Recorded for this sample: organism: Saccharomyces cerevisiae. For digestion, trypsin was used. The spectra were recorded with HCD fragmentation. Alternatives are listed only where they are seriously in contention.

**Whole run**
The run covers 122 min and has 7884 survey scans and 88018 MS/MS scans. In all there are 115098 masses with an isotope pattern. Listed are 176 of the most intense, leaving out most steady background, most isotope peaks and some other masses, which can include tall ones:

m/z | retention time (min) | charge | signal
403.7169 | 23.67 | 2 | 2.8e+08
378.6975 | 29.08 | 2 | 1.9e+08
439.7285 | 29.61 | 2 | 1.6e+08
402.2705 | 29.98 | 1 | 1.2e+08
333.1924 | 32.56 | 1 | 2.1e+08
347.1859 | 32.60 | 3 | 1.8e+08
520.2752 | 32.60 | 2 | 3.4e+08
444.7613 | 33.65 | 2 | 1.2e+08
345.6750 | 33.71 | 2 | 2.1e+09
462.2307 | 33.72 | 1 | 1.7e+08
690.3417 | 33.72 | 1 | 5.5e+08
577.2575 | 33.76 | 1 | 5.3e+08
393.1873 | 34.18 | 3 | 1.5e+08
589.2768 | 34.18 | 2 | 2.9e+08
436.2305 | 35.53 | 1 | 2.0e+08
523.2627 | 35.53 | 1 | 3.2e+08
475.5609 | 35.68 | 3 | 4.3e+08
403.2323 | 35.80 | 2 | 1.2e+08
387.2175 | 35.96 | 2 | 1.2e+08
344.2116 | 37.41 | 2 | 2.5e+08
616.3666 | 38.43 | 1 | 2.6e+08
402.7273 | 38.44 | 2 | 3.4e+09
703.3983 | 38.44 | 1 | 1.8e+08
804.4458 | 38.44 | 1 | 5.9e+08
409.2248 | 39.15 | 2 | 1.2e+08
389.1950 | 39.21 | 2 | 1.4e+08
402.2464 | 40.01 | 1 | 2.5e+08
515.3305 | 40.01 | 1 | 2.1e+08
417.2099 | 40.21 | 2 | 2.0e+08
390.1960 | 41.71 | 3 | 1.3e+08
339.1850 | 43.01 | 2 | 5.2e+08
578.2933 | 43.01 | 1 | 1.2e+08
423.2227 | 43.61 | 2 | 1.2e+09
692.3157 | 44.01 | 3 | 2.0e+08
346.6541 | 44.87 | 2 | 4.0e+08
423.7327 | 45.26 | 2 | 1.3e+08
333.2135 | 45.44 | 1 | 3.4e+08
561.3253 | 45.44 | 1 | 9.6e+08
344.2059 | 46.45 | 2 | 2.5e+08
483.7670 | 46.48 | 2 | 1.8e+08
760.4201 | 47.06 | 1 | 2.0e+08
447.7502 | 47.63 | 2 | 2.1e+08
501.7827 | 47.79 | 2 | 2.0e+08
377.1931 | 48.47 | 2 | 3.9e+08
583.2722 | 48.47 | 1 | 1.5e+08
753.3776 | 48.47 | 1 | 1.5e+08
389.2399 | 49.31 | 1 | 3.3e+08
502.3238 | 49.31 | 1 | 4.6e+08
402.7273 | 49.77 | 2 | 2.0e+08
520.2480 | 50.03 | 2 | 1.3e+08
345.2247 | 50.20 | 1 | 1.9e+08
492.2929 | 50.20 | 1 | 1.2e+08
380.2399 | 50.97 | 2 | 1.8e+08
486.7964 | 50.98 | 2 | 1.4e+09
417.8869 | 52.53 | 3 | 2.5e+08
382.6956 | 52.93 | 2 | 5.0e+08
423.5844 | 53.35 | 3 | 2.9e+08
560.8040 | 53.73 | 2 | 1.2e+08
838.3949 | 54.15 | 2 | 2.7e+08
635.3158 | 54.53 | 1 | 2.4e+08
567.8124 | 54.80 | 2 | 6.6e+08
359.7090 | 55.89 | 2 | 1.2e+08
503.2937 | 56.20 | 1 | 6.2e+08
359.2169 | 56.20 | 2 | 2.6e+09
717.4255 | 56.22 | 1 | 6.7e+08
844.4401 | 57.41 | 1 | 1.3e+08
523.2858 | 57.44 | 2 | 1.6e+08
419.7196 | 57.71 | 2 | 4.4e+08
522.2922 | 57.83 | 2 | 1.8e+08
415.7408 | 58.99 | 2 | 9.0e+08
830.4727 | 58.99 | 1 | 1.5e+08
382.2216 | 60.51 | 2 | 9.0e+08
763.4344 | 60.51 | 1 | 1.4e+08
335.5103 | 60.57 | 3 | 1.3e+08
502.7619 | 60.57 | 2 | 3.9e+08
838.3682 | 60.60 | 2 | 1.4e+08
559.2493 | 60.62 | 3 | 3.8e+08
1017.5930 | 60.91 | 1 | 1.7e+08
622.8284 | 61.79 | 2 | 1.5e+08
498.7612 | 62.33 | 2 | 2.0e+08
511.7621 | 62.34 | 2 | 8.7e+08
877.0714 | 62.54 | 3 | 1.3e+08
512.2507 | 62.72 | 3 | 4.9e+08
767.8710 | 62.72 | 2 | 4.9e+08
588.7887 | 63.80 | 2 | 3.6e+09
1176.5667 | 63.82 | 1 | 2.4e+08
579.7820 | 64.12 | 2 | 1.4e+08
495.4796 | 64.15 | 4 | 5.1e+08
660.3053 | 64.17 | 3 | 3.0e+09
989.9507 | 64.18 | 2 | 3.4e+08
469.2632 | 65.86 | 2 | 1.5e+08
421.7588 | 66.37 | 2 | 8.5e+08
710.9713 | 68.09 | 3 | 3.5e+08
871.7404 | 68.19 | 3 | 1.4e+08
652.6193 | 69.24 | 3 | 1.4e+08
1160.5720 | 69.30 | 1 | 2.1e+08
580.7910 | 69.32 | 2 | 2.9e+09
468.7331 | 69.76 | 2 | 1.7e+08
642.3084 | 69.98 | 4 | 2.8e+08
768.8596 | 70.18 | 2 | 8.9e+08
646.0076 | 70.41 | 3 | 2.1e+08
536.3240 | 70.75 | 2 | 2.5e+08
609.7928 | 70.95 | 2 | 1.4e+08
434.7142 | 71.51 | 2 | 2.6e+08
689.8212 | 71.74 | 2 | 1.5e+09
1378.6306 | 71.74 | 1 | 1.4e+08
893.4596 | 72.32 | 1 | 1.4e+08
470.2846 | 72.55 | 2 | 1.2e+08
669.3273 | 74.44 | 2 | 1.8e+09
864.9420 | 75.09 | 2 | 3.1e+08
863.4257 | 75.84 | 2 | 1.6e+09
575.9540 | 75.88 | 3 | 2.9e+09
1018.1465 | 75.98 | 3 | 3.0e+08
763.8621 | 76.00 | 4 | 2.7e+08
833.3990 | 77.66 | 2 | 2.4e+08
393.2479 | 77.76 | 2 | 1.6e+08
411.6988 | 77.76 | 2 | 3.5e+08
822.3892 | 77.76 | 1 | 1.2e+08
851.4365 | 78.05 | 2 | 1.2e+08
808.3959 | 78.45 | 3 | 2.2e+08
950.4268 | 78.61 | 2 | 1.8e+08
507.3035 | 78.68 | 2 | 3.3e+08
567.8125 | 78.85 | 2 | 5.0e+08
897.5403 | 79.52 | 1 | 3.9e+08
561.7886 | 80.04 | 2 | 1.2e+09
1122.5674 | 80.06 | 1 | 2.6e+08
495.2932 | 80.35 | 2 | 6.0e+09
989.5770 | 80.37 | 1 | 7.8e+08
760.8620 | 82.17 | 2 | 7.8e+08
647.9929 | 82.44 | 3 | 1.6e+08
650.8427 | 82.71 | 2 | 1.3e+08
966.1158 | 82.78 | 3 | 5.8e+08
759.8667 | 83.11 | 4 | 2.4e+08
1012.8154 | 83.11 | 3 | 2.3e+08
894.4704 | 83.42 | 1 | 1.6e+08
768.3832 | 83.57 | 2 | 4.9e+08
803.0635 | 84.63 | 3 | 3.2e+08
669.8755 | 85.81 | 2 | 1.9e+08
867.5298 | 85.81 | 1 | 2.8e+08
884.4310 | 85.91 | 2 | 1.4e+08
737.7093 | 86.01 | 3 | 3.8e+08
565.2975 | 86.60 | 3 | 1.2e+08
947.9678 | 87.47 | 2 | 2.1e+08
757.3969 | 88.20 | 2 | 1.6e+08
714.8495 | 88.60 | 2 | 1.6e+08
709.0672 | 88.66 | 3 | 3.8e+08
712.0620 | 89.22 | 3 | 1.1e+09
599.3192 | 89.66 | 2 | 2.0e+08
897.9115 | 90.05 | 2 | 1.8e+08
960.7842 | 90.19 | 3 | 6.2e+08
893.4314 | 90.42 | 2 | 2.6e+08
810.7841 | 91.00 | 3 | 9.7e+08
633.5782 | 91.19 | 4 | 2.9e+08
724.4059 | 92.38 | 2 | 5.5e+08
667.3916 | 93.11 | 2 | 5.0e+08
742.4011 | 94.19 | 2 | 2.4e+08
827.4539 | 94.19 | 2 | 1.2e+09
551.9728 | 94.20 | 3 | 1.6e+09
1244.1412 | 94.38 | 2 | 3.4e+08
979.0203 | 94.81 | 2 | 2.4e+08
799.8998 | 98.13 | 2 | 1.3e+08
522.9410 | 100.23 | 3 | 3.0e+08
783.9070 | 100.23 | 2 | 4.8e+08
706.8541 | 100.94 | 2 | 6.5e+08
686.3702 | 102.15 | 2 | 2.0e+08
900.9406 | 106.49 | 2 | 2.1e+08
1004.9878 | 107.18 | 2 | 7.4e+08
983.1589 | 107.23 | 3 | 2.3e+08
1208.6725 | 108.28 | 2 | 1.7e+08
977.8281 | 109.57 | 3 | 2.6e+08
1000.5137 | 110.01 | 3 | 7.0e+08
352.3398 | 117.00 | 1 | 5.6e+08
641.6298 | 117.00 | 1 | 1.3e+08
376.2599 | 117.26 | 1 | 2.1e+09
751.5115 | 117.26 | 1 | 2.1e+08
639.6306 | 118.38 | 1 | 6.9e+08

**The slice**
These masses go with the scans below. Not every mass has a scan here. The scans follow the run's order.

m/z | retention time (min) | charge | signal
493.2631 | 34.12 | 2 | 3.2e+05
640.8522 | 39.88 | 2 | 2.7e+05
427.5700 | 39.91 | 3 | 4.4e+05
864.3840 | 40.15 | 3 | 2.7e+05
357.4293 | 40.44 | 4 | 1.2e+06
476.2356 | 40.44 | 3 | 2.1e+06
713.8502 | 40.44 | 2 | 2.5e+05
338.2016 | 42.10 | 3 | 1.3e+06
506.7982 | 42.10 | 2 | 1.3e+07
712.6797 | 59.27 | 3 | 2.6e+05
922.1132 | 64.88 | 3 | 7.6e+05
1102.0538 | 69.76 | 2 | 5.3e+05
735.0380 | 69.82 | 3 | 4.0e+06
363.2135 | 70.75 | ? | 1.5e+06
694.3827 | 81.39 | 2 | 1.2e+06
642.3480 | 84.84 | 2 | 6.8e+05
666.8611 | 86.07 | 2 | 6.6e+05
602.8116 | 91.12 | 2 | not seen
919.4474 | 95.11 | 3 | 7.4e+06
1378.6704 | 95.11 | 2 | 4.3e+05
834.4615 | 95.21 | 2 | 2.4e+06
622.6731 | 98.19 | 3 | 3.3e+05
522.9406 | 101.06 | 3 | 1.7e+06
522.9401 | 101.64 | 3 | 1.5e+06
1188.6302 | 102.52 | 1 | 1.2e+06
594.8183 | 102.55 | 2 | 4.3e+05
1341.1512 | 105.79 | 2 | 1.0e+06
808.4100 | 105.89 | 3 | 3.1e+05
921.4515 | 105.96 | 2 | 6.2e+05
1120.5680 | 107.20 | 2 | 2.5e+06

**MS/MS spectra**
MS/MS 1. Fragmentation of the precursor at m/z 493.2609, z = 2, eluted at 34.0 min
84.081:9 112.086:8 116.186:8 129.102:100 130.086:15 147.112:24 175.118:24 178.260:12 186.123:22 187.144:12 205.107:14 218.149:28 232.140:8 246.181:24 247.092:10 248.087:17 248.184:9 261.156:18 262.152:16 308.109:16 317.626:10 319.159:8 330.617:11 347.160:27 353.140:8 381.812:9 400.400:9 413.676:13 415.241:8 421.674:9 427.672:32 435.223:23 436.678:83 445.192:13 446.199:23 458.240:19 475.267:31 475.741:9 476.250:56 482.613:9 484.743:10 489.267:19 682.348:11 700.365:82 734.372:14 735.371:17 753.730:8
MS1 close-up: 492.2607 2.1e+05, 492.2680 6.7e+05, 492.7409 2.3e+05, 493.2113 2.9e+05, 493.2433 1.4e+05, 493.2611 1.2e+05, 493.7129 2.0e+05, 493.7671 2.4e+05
Sequences that fit: no peptide assigned

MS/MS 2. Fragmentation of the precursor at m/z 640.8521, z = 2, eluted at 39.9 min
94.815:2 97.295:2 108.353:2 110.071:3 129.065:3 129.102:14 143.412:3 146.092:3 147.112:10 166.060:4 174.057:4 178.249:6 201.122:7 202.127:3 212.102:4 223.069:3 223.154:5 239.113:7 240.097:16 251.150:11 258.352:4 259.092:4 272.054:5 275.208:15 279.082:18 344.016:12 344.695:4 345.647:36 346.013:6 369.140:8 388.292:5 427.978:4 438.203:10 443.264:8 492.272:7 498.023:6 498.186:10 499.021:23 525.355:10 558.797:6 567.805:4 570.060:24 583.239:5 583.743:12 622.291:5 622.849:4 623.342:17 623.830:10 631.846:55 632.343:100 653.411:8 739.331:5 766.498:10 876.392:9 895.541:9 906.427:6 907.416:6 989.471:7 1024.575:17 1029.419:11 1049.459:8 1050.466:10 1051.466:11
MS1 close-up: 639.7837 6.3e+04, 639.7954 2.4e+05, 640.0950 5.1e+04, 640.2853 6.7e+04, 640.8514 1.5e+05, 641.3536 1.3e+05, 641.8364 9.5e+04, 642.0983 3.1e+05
Sequences that fit:
1) QQEEIQHIKK (almost certain)
Fragment assignments: imm H = 110.071; y1-H2O = 129.102; y1 = 147.112; int HI-CO = 223.154; b2-H2O = 239.113; b2-NH3 = 240.097; int HI = 251.150; int EE = 259.092; y2 = 275.208; b3-NH3 = 369.140; y3 = 388.292; b7-H2O^2 = 438.203; b4-NH3 = 498.186; y4 = 525.355; b9-H2O^2 = 558.797; b9^2 = 567.805; prec-H2O^2 = 631.846; prec-NH3^2 = 632.343; y5 = 653.411; b6-NH3 = 739.331; y6 = 766.498; b7-NH3 = 876.392; y7 = 895.541; b8-NH3 = 989.471; y8 = 1024.575

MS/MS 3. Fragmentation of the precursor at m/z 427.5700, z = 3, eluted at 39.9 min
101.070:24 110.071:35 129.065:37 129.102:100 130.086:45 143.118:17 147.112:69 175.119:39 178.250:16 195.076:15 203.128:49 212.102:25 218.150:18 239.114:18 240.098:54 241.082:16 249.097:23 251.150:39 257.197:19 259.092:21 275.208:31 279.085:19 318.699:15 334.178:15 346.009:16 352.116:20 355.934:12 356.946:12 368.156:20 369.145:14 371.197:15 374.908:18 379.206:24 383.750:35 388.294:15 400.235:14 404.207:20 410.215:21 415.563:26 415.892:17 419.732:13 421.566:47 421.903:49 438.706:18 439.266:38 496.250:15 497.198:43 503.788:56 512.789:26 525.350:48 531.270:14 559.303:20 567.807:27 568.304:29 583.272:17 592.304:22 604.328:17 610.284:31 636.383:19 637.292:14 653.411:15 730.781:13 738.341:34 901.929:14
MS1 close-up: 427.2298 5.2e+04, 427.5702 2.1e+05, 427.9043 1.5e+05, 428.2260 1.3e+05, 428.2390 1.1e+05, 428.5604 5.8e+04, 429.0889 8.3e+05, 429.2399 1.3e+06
Same neutral mass as scan 2, at another charge and at about the same time. The peaks in common include scan 2's b9^2, y1, y2, y3, y4 and y5.
Sequences that fit:
1) QQEEIQHIKK (almost certain)
Fragment assignments: a1 = 101.070; imm H = 110.071; y1-H2O = 129.102; y1-NH3 = 130.086; y1 = 147.112; b2-H2O = 239.114; b2-NH3 = 240.098; int EE-H2O = 241.082; int HI = 251.150; y2-H2O = 257.197; int EE = 259.092; y2 = 275.208; y5-NH3^2 = 318.699; b3-H2O = 368.156; b3-NH3 = 369.145; int IQH = 379.206; y6^2 = 383.750; y3 = 388.294; prec-H2O^3 = 421.566; prec-H2O^3 M+1 = 421.903; y7-H2O^2 = 439.266; b4-H2O = 497.198; y8-H2O^2 = 503.788; y8^2 = 512.789; y4 = 525.350; b9^2 = 567.807; y9-NH3^2 = 568.304; b5-H2O = 610.284; y5-NH3 = 636.383; y5 = 653.411; b6-H2O = 738.341

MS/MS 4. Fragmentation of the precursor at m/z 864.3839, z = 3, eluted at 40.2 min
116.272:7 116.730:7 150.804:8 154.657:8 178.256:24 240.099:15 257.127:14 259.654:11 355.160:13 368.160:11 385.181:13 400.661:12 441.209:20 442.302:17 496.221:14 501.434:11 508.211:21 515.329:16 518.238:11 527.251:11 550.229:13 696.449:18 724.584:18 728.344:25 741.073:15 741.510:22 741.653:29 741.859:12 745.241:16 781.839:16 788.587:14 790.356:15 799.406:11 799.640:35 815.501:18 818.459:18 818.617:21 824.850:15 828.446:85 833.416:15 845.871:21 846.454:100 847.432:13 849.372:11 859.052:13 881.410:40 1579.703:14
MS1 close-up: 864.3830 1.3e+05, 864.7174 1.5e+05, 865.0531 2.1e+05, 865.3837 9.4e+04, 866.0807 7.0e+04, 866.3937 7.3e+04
Sequences that fit:
1) QQQQQQDQPEQSEQPEQHQDK (highly likely)
Fragment assignments: b2-NH3 = 240.099; b2 = 257.127; int QPE = 355.160; b3-NH3 = 368.160; b3 = 385.181; y7^2 = 441.209; b4-NH3 = 496.221; y4 = 527.251; y13-NH3^2 = 781.839; y13^2 = 790.356; y14-NH3^2 = 845.871; y7 = 881.410; y13 = 1579.703

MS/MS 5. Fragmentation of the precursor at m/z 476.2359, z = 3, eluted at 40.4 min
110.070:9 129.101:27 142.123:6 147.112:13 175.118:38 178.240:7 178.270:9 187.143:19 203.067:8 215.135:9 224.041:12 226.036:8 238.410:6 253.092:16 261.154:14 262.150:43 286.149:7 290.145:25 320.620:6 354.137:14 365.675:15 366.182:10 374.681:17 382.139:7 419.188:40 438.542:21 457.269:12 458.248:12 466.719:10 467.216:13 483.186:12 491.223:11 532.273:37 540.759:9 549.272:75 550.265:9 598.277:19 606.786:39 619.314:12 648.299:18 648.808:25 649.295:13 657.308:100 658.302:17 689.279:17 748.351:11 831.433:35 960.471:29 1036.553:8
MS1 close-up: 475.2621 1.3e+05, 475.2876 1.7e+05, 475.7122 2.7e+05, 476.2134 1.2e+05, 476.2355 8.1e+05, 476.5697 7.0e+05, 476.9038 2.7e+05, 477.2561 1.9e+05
Sequences that fit:
1) ITDHEGNKIEDR (almost certain)
Fragment assignments: imm H = 110.070; y1 = 175.118; a2 = 187.143; b2 = 215.135; int DH = 253.092; y2 = 290.145; y3 = 419.188; y11^3 = 438.542; b4 = 467.216; int TDHE = 483.186; y4 = 532.273; y9-NH3^2 = 540.759; y9^2 = 549.272; y10-NH3^2 = 598.277; y10^2 = 606.786; y11-H2O^2 = 648.299; y11^2 = 657.308; y7 = 831.433; y8 = 960.471

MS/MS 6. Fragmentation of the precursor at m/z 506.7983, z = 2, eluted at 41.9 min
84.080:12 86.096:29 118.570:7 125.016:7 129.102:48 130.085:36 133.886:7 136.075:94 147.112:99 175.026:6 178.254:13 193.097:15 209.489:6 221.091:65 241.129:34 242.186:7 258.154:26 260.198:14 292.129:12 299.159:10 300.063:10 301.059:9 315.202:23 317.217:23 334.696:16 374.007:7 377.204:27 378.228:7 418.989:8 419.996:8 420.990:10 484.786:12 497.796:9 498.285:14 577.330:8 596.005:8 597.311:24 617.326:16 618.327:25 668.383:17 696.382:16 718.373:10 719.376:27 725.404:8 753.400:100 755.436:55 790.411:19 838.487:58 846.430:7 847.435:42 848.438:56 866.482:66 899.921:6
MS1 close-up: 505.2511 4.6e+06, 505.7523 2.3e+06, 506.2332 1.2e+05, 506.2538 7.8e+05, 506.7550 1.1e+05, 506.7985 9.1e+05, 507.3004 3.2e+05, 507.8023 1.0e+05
Sequences that fit:
1) TRPQNVGIK (almost certain)
Fragment assignments: imm K-NH3 = 84.080; imm L/I = 86.096; y1-H2O = 129.102; y1-NH3 = 130.085; y1 = 147.112; b2-NH3 = 241.129; y2-H2O = 242.186; b2 = 258.154; y2 = 260.198; b5^2 = 299.159; y3 = 317.217; b7^2 = 377.204; y7^2 = 378.228; prec-H2O^2 = 497.796; prec-NH3^2 = 498.285; b5 = 597.311; a6 = 668.383; b6 = 696.382; a7 = 725.404; b7 = 753.400; y7 = 755.436; a8 = 838.487; b8 = 866.482

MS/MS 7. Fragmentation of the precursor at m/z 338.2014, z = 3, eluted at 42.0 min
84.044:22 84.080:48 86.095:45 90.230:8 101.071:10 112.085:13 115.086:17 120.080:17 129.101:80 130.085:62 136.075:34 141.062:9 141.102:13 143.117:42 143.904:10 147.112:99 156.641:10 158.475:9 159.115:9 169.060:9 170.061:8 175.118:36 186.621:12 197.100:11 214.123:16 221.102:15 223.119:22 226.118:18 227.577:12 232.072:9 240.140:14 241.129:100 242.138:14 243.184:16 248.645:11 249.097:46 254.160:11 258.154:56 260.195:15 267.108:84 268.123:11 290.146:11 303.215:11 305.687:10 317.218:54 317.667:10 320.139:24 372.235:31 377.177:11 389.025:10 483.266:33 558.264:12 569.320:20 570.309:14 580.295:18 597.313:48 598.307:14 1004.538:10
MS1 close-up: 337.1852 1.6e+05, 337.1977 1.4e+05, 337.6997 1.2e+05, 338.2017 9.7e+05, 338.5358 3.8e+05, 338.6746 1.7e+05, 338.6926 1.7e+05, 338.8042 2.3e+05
Same neutral mass as scan 6, in a different charge state and at about the same time. Recurring here: that scan's b2, b5, y1, y2 and y3.
Sequences that fit:
1) TRPQNVGIK (almost certain)
Fragment assignments: imm Q-NH3 = 84.044; imm K-NH3 = 84.080; imm L/I = 86.095; imm Q = 101.071; imm R-NH3 = 112.085; y1-H2O = 129.101; y1-NH3 = 130.085; y1 = 147.112; y3^2 = 159.115; b2-NH3 = 241.129; b4^2 = 242.138; b2 = 258.154; y2 = 260.195; y3 = 317.218; b4 = 483.266; b5 = 597.313

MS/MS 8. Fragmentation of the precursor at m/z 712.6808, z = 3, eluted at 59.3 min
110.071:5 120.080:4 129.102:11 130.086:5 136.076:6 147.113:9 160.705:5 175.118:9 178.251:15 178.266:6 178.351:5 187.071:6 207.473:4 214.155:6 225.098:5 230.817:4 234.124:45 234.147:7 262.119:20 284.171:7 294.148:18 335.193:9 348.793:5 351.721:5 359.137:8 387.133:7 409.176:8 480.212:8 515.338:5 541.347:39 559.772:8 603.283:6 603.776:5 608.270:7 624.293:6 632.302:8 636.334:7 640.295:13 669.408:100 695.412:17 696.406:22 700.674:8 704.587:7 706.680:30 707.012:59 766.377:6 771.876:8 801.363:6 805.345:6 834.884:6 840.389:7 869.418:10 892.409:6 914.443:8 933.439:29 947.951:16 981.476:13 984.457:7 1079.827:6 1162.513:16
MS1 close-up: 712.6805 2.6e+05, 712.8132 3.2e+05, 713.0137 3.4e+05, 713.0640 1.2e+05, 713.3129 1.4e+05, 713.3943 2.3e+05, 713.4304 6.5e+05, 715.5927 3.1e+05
Sequences that fit:
1) QLSQHSHISHGSAC[+71.0371]ASVTSK (highly likely)
Fragment assignments: imm H = 110.071; y1-H2O = 129.102; y1-NH3 = 130.086; y1 = 147.113; a2 = 214.155; y2 = 234.147; y3 = 335.193; y11^2 = 559.772; y12^2 = 603.283; y18^3 = 632.302; prec-H2O^3 = 706.680; prec-NH3^3 = 707.012; y7 = 766.377; y15^2 = 771.876; b7-NH3 = 801.363; y16^2 = 840.389; b17-H2O^2 = 892.409; b8-NH3 = 914.443; y18^2 = 947.951; y10 = 981.476

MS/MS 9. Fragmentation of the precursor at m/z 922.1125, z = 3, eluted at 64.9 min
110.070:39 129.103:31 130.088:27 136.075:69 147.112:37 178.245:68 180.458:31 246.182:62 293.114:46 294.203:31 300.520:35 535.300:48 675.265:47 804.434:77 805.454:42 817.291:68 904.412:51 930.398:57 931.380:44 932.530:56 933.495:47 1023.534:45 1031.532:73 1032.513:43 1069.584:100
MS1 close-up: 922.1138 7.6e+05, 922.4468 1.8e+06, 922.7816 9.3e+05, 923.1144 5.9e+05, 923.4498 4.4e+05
Sequences that fit:
1) ADYESHNLYTC[+71.0371]EVVHKTSSSPVVK (highly likely)
Fragment assignments: imm H = 110.070; y1-NH3 = 130.088; imm Y = 136.075; y1 = 147.112; y2 = 246.182; int YE = 293.114; y10^2 = 535.300; y8 = 804.434; b7 = 817.291; b8 = 930.398; y9 = 932.530; y18^2 = 1031.532; y10 = 1069.584

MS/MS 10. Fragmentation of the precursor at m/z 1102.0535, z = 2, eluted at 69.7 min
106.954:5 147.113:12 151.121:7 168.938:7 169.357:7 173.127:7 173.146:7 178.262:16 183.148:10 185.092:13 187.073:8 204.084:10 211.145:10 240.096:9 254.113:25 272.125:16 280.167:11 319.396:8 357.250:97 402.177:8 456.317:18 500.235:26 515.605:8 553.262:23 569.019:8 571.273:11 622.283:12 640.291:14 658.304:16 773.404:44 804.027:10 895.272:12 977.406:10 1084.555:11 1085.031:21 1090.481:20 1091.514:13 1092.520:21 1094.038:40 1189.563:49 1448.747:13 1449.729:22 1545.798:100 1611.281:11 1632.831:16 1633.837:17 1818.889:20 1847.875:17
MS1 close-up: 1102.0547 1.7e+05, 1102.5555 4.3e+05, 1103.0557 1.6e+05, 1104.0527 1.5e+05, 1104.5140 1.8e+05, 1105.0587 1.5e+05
Sequences that fit:
1) SPSIDASPPENNSSHNIVPIK (almost certain)
Fragment assignments: y1 = 147.113; int PI-CO = 183.148; b2 = 185.092; int DA = 187.073; int PI = 211.145; b3-H2O = 254.113; b3 = 272.125; y3 = 357.250; y4 = 456.317; b5 = 500.235; b6-H2O = 553.262; b6 = 571.273; b7-H2O = 640.291; b7 = 658.304; y14^2 = 773.404; y13 = 1448.747; y14 = 1545.798; y15 = 1632.831; y15 M+1 = 1633.837; y17 = 1818.889

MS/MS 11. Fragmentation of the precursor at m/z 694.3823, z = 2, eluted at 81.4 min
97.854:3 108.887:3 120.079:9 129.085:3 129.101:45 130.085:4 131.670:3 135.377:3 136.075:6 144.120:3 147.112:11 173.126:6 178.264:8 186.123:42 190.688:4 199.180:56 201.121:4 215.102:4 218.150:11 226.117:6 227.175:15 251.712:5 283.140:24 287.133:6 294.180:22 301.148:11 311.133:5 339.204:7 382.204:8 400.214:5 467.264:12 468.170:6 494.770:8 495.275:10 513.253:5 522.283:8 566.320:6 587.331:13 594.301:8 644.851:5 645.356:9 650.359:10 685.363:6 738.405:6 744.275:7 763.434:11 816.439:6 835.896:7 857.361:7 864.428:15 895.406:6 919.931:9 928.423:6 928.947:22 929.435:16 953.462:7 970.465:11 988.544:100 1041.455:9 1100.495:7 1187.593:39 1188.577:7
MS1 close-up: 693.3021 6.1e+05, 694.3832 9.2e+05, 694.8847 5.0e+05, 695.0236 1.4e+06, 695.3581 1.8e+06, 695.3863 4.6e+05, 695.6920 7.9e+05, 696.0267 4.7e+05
Sequences that fit:
1) VDGKPQIQVEFK (almost certain)
Fragment assignments: imm F = 120.079; y1-H2O = 129.101; y1-NH3 = 130.085; y1 = 147.112; b2 = 215.102; y2 = 294.180; int DGK = 301.148; int PQI = 339.204; b4-H2O = 382.204; b4 = 400.214; y8^2 = 494.770; y8^2 M+1 = 495.275; y4 = 522.283; y10^2 = 587.331; y11^2 = 644.851; y5 = 650.359; b7 = 738.405; y6 = 763.434; y8 = 988.544

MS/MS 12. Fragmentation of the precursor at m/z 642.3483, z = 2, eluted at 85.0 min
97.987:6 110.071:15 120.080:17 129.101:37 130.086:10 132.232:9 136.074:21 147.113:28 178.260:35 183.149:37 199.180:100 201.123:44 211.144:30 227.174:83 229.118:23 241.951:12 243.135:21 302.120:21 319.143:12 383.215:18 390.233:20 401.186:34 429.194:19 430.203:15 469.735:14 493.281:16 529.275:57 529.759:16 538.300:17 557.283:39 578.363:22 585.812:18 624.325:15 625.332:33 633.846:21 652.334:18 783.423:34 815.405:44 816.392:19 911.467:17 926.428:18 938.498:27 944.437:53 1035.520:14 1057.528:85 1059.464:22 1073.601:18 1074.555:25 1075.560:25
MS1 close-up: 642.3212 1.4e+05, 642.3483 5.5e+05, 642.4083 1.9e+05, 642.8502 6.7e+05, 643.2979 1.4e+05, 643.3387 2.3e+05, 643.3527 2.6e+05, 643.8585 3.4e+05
Sequences that fit:
1) ILLEYFDKDK (almost certain)
Fragment assignments: imm F = 120.080; y1-H2O = 129.101; y1-NH3 = 130.086; imm Y = 136.074; y1 = 147.113; a2 = 199.180; b2 = 227.174; y3 = 390.233; y9^2 = 585.812; prec-NH3^2 = 633.846; y5 = 652.334; y6 = 815.405; y7-H2O = 926.428; y7 = 944.437; y8 = 1057.528

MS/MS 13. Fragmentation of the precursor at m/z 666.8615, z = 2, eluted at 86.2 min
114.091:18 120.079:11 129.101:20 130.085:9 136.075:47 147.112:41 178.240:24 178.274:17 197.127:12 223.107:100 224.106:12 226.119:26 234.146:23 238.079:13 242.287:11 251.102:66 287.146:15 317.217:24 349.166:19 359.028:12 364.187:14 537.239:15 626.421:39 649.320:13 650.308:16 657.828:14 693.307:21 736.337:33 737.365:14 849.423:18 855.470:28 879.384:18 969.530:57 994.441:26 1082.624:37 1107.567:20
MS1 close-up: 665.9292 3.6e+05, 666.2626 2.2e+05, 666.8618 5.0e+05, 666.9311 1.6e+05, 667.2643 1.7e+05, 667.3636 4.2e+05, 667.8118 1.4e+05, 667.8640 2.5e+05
Sequences that fit:
1) SYLNDNPLVAVK (highly likely)
Fragment assignments: y1-H2O = 129.101; y1-NH3 = 130.085; imm Y = 136.075; y1 = 147.112; a2 = 223.107; b2 = 251.102; y3 = 317.217; b3 = 364.187; y6 = 626.421; y9 = 969.530; y10 = 1082.624

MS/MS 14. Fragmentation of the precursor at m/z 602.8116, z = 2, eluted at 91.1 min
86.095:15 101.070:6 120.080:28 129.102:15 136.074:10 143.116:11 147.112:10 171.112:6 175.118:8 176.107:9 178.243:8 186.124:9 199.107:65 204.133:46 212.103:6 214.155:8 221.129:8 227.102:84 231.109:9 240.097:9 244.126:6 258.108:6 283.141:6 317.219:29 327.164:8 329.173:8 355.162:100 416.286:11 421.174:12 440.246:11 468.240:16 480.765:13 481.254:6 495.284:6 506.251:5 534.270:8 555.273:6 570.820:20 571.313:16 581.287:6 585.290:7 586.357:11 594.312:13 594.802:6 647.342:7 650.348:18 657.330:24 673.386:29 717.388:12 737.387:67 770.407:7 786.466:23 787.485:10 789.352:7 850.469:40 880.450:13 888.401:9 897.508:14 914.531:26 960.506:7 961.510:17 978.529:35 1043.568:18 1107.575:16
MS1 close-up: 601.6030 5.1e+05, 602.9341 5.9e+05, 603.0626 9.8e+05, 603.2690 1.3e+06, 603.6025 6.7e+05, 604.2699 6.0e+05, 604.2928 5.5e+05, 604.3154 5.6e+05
Sequences that fit:
1) PEQISSM[Oxidation]VLGK (highly likely)
Fragment assignments: imm L/I = 86.095; imm Q = 101.070; y1-H2O = 129.102; int LG-CO = 143.116; y1 = 147.112; int LG = 171.112; y2-H2O = 186.124; a2 = 199.107; y2 = 204.133; b2 = 227.102; int EQ-H2O = 240.097; int EQ = 258.108; y3 = 317.219; a3 = 327.164; b3 = 355.162; y4 = 416.286; int SSM[Oxidation]V = 421.174; a4 = 440.246; b4 = 468.240; y9-H2O^2 = 480.765; y9-NH3^2 = 481.254; b5 = 555.273; y6-CH4SO = 586.357; prec-NH3^2 = 594.312; y6 = 650.348; y7-CH4SO = 673.386; y7 = 737.387; y8-CH4SO = 786.466; b7 = 789.352; y8 = 850.469; b8 = 888.401; y9-CH4SO = 914.531; y9-H2O = 960.506; y9-NH3 = 961.510; y9 = 978.529; y10-CH4SO = 1043.568; y10 = 1107.575

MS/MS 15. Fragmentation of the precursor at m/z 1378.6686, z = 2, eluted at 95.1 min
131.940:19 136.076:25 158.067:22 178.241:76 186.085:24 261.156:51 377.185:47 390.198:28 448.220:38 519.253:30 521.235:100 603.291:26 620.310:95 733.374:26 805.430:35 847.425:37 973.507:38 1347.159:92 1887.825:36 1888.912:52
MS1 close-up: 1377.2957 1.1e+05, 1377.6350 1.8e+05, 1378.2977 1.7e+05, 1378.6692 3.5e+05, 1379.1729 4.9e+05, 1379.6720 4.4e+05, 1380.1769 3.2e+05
Sequences that fit:
1) YVNAATGKPAPM[Oxidation]ISDDVYNIVMENK (highly likely)
Fragment assignments: imm Y = 136.076; y2 = 261.156; b3 = 377.185; y3 = 390.198; b4 = 448.220; b5 = 519.253; y4 = 521.235; y5-NH3 = 603.291; b6 = 620.310; b8 = 805.430; y7 = 847.425; b10 = 973.507

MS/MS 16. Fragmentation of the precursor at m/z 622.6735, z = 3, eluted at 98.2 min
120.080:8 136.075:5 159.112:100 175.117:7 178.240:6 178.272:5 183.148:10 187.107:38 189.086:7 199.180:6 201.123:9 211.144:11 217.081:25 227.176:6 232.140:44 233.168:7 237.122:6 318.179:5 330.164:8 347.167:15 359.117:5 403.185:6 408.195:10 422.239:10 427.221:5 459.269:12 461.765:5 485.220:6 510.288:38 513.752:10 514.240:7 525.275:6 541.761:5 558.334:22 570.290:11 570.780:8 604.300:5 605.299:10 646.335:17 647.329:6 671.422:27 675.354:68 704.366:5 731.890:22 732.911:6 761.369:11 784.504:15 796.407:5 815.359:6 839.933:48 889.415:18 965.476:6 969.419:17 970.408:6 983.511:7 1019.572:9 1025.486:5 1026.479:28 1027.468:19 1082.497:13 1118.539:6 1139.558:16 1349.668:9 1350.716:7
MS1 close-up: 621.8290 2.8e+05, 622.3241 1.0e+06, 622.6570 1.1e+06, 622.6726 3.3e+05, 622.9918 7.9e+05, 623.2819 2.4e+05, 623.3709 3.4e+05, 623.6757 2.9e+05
Sequences that fit:
1) FLEHC[+71.0371]NPGLILVNLGR (highly likely)
Fragment assignments: imm F = 120.080; y1 = 175.117; y2 = 232.140; a2 = 233.168; y4 = 459.269; b8^2 = 485.220; b9^2 = 541.761; y5 = 558.334; b11-NH3^2 = 646.335; y6 = 671.422; b12^2 = 704.366; y7 = 784.504; b6 = 815.359; b8 = 969.419; b9 = 1082.497

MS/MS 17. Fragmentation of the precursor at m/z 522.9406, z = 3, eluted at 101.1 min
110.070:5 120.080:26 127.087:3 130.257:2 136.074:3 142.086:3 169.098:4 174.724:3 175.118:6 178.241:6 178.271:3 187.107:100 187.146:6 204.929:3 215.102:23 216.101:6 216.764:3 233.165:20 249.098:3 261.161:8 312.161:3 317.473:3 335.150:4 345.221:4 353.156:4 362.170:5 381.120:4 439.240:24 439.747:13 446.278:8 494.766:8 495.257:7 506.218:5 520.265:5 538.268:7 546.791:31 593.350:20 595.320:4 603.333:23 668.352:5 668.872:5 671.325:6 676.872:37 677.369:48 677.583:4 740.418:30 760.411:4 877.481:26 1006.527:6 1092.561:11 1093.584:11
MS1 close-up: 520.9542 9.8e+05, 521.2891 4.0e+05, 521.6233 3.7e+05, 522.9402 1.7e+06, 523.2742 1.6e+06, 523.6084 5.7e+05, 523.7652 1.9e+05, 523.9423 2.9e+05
Sequences that fit:
1) DVFLSQHFFTGLR (more likely than not)
Fragment assignments: imm H = 110.070; imm F = 120.080; y1 = 175.118; a2 = 187.107; b2 = 215.102; int SQ = 216.101; int FL = 261.161; y3 = 345.221; b3 = 362.170; y7^2 = 439.240; y4 = 446.278; y8-NH3^2 = 494.766; y9-NH3^2 = 538.268; y9^2 = 546.791; y5 = 593.350; y10^2 = 603.333; y11-NH3^2 = 668.352; y11^2 = 676.872; y11^2 M+1 = 677.369; y6 = 740.418; y7 = 877.481; y9 = 1092.561

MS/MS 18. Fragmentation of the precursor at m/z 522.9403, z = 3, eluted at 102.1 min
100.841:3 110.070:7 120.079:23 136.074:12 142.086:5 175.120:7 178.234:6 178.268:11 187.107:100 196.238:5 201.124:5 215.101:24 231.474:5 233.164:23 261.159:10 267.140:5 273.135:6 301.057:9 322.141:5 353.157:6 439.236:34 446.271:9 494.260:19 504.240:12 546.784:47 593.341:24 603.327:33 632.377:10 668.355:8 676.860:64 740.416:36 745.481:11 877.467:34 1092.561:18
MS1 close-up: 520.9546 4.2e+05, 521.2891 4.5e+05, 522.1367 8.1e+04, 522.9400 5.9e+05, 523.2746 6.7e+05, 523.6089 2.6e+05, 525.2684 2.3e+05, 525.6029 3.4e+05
Sequences that fit:
1) DVFLSQHFFTGLR (more likely than not)
Fragment assignments: imm H = 110.070; imm F = 120.079; y1 = 175.120; a2 = 187.107; int LS = 201.124; b2 = 215.101; int FL-CO = 233.164; int FL = 261.159; int SQH = 353.157; y7^2 = 439.236; y4 = 446.271; y8-H2O^2 = 494.260; y9^2 = 546.784; y5 = 593.341; y10^2 = 603.327; y11-NH3^2 = 668.355; y11^2 = 676.860; y6 = 740.416; y7 = 877.467; y9 = 1092.561

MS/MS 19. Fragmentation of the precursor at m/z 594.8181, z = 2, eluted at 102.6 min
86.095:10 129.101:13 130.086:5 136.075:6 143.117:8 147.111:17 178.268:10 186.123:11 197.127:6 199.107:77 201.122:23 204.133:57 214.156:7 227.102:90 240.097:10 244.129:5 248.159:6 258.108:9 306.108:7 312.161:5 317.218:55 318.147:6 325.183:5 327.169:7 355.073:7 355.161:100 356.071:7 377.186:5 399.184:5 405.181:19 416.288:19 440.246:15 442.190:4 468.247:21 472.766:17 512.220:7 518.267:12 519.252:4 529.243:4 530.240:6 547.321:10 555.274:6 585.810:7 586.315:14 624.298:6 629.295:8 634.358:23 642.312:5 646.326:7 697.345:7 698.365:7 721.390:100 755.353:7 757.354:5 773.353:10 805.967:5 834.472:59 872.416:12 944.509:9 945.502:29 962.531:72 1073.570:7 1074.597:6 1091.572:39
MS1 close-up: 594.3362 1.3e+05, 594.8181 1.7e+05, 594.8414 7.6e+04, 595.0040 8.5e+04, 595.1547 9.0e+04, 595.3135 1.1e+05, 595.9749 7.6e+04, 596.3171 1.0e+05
Relative to scan 14, the neutral mass is about 15.99 Da lighter. Shared peaks include scan 14's b2, b3, b4, b5, y1, y2, y3 and y4. Shifted by that mass: scan 14's b7 to 773.353, b8 to 872.416, y6 to 634.358, y7 to 721.390, y8 to 834.472.
Sequences that fit:
1) PEQISSMVLGK (almost certain)
Fragment assignments: imm L/I = 86.095; y1-H2O = 129.101; y1-NH3 = 130.086; y1 = 147.111; y2-H2O = 186.123; a2 = 199.107; int IS = 201.122; y2 = 204.133; b2 = 227.102; int EQ-H2O = 240.097; int EQ = 258.108; y3 = 317.218; int SMV = 318.147; a3 = 327.169; b3 = 355.161; int SSMV = 405.181; y4 = 416.288; a4 = 440.246; b4 = 468.247; y9-H2O^2 = 472.766; y5 = 547.321; b5 = 555.274; prec-H2O^2 = 585.810; b6-H2O = 624.298; y6 = 634.358; b6 = 642.312; y7 = 721.390; b7 = 773.353; y8 = 834.472; b8 = 872.416; y9-H2O = 944.509; y9-NH3 = 945.502; y9 = 962.531; y10-H2O = 1073.570; y10 = 1091.572

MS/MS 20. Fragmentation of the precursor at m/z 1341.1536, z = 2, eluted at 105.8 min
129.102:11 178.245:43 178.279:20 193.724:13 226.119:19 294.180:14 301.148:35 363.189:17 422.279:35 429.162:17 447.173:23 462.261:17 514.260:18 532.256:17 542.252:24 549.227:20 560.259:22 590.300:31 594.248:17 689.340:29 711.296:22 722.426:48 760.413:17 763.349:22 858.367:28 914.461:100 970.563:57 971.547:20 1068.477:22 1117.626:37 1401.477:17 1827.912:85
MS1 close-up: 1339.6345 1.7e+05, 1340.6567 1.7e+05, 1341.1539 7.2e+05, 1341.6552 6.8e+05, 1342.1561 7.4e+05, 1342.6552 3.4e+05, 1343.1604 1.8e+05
Sequences that fit:
1) ETTDIFFPPDATNDFPIAVQVSEK (highly likely)
Fragment assignments: y1-H2O = 129.102; y3 = 363.189; b4-H2O = 429.162; b4 = 447.173; y4 = 462.261; b5-H2O = 542.252; b5 = 560.259; y7 = 760.413; y17^2 = 914.461; y9 = 970.563; y10 = 1117.626; y17 = 1827.912

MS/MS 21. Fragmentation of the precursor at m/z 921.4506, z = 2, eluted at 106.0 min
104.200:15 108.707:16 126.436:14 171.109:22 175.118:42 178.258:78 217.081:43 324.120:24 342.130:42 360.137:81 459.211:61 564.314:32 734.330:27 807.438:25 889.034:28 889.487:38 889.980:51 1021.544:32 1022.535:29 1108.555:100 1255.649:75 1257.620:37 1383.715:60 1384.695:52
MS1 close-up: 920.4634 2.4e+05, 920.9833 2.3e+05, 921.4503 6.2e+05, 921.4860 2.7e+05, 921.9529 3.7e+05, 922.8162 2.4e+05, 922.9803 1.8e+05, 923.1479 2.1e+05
Sequences that fit:
1) [Acetyl]-TTDVQFSSQEIELFR (almost certain)
Fragment assignments: y1 = 175.118; int TD = 217.081; b3-H2O = 342.130; b3 = 360.137; b4 = 459.211; y4 = 564.314; b6 = 734.330; y8 = 1021.544; y9 = 1108.555; y10 = 1255.649; y11 = 1383.715

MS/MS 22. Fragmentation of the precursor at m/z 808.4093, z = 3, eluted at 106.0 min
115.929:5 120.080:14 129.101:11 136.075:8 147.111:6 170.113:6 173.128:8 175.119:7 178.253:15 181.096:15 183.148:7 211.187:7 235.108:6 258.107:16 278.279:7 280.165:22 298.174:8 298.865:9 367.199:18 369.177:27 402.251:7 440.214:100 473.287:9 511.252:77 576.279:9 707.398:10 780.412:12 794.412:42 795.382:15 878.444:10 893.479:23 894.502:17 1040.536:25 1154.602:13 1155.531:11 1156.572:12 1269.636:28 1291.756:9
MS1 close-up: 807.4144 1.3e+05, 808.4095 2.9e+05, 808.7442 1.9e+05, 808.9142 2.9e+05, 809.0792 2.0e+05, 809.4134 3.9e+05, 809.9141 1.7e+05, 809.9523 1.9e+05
Sequences that fit:
1) GANYKPYGGTFLNFVSYAAGAVR (highly likely)
Fragment assignments: imm F = 120.080; imm Y = 136.075; y1 = 175.119; y4 = 402.251; y5 = 473.287; y7 = 707.398; y8 = 794.412; y9 = 893.479; y10 = 1040.536; y11 = 1154.602; b11 = 1156.572; b12 = 1269.636

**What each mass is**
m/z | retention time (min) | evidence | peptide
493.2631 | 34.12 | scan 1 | unassigned
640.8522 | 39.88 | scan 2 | QQEEIQHIKK
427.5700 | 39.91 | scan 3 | QQEEIQHIKK
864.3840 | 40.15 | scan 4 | QQQQQQDQPEQSEQPEQHQDK
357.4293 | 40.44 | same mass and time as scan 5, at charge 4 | ITDHEGNKIEDR
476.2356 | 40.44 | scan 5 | ITDHEGNKIEDR
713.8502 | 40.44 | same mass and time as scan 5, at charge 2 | ITDHEGNKIEDR
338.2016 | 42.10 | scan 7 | TRPQNVGIK
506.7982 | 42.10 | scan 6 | TRPQNVGIK
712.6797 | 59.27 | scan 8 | QLSQHSHISHGSAC[+71.0371]ASVTSK
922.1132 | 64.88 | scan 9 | ADYESHNLYTC[+71.0371]EVVHKTSSSPVVK
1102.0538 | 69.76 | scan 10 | SPSIDASPPENNSSHNIVPIK
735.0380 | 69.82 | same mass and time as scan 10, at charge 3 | SPSIDASPPENNSSHNIVPIK
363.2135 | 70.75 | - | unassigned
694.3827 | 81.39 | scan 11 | VDGKPQIQVEFK
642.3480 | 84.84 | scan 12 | ILLEYFDKDK
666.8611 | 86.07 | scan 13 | SYLNDNPLVAVK
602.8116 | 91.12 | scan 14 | PEQISSM[Oxidation]VLGK
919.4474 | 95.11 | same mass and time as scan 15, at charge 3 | YVNAATGKPAPM[Oxidation]ISDDVYNIVMENK
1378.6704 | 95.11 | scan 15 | YVNAATGKPAPM[Oxidation]ISDDVYNIVMENK
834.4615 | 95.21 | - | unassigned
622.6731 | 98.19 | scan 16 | FLEHC[+71.0371]NPGLILVNLGR
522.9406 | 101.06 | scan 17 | DVFLSQHFFTGLR (uncertain)
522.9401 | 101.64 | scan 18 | DVFLSQHFFTGLR (uncertain)
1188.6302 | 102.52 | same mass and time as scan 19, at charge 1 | PEQISSMVLGK
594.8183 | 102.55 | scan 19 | PEQISSMVLGK
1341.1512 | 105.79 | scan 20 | ETTDIFFPPDATNDFPIAVQVSEK
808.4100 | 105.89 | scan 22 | GANYKPYGGTFLNFVSYAAGAVR
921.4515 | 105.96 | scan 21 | [Acetyl]-TTDVQFSSQEIELFR
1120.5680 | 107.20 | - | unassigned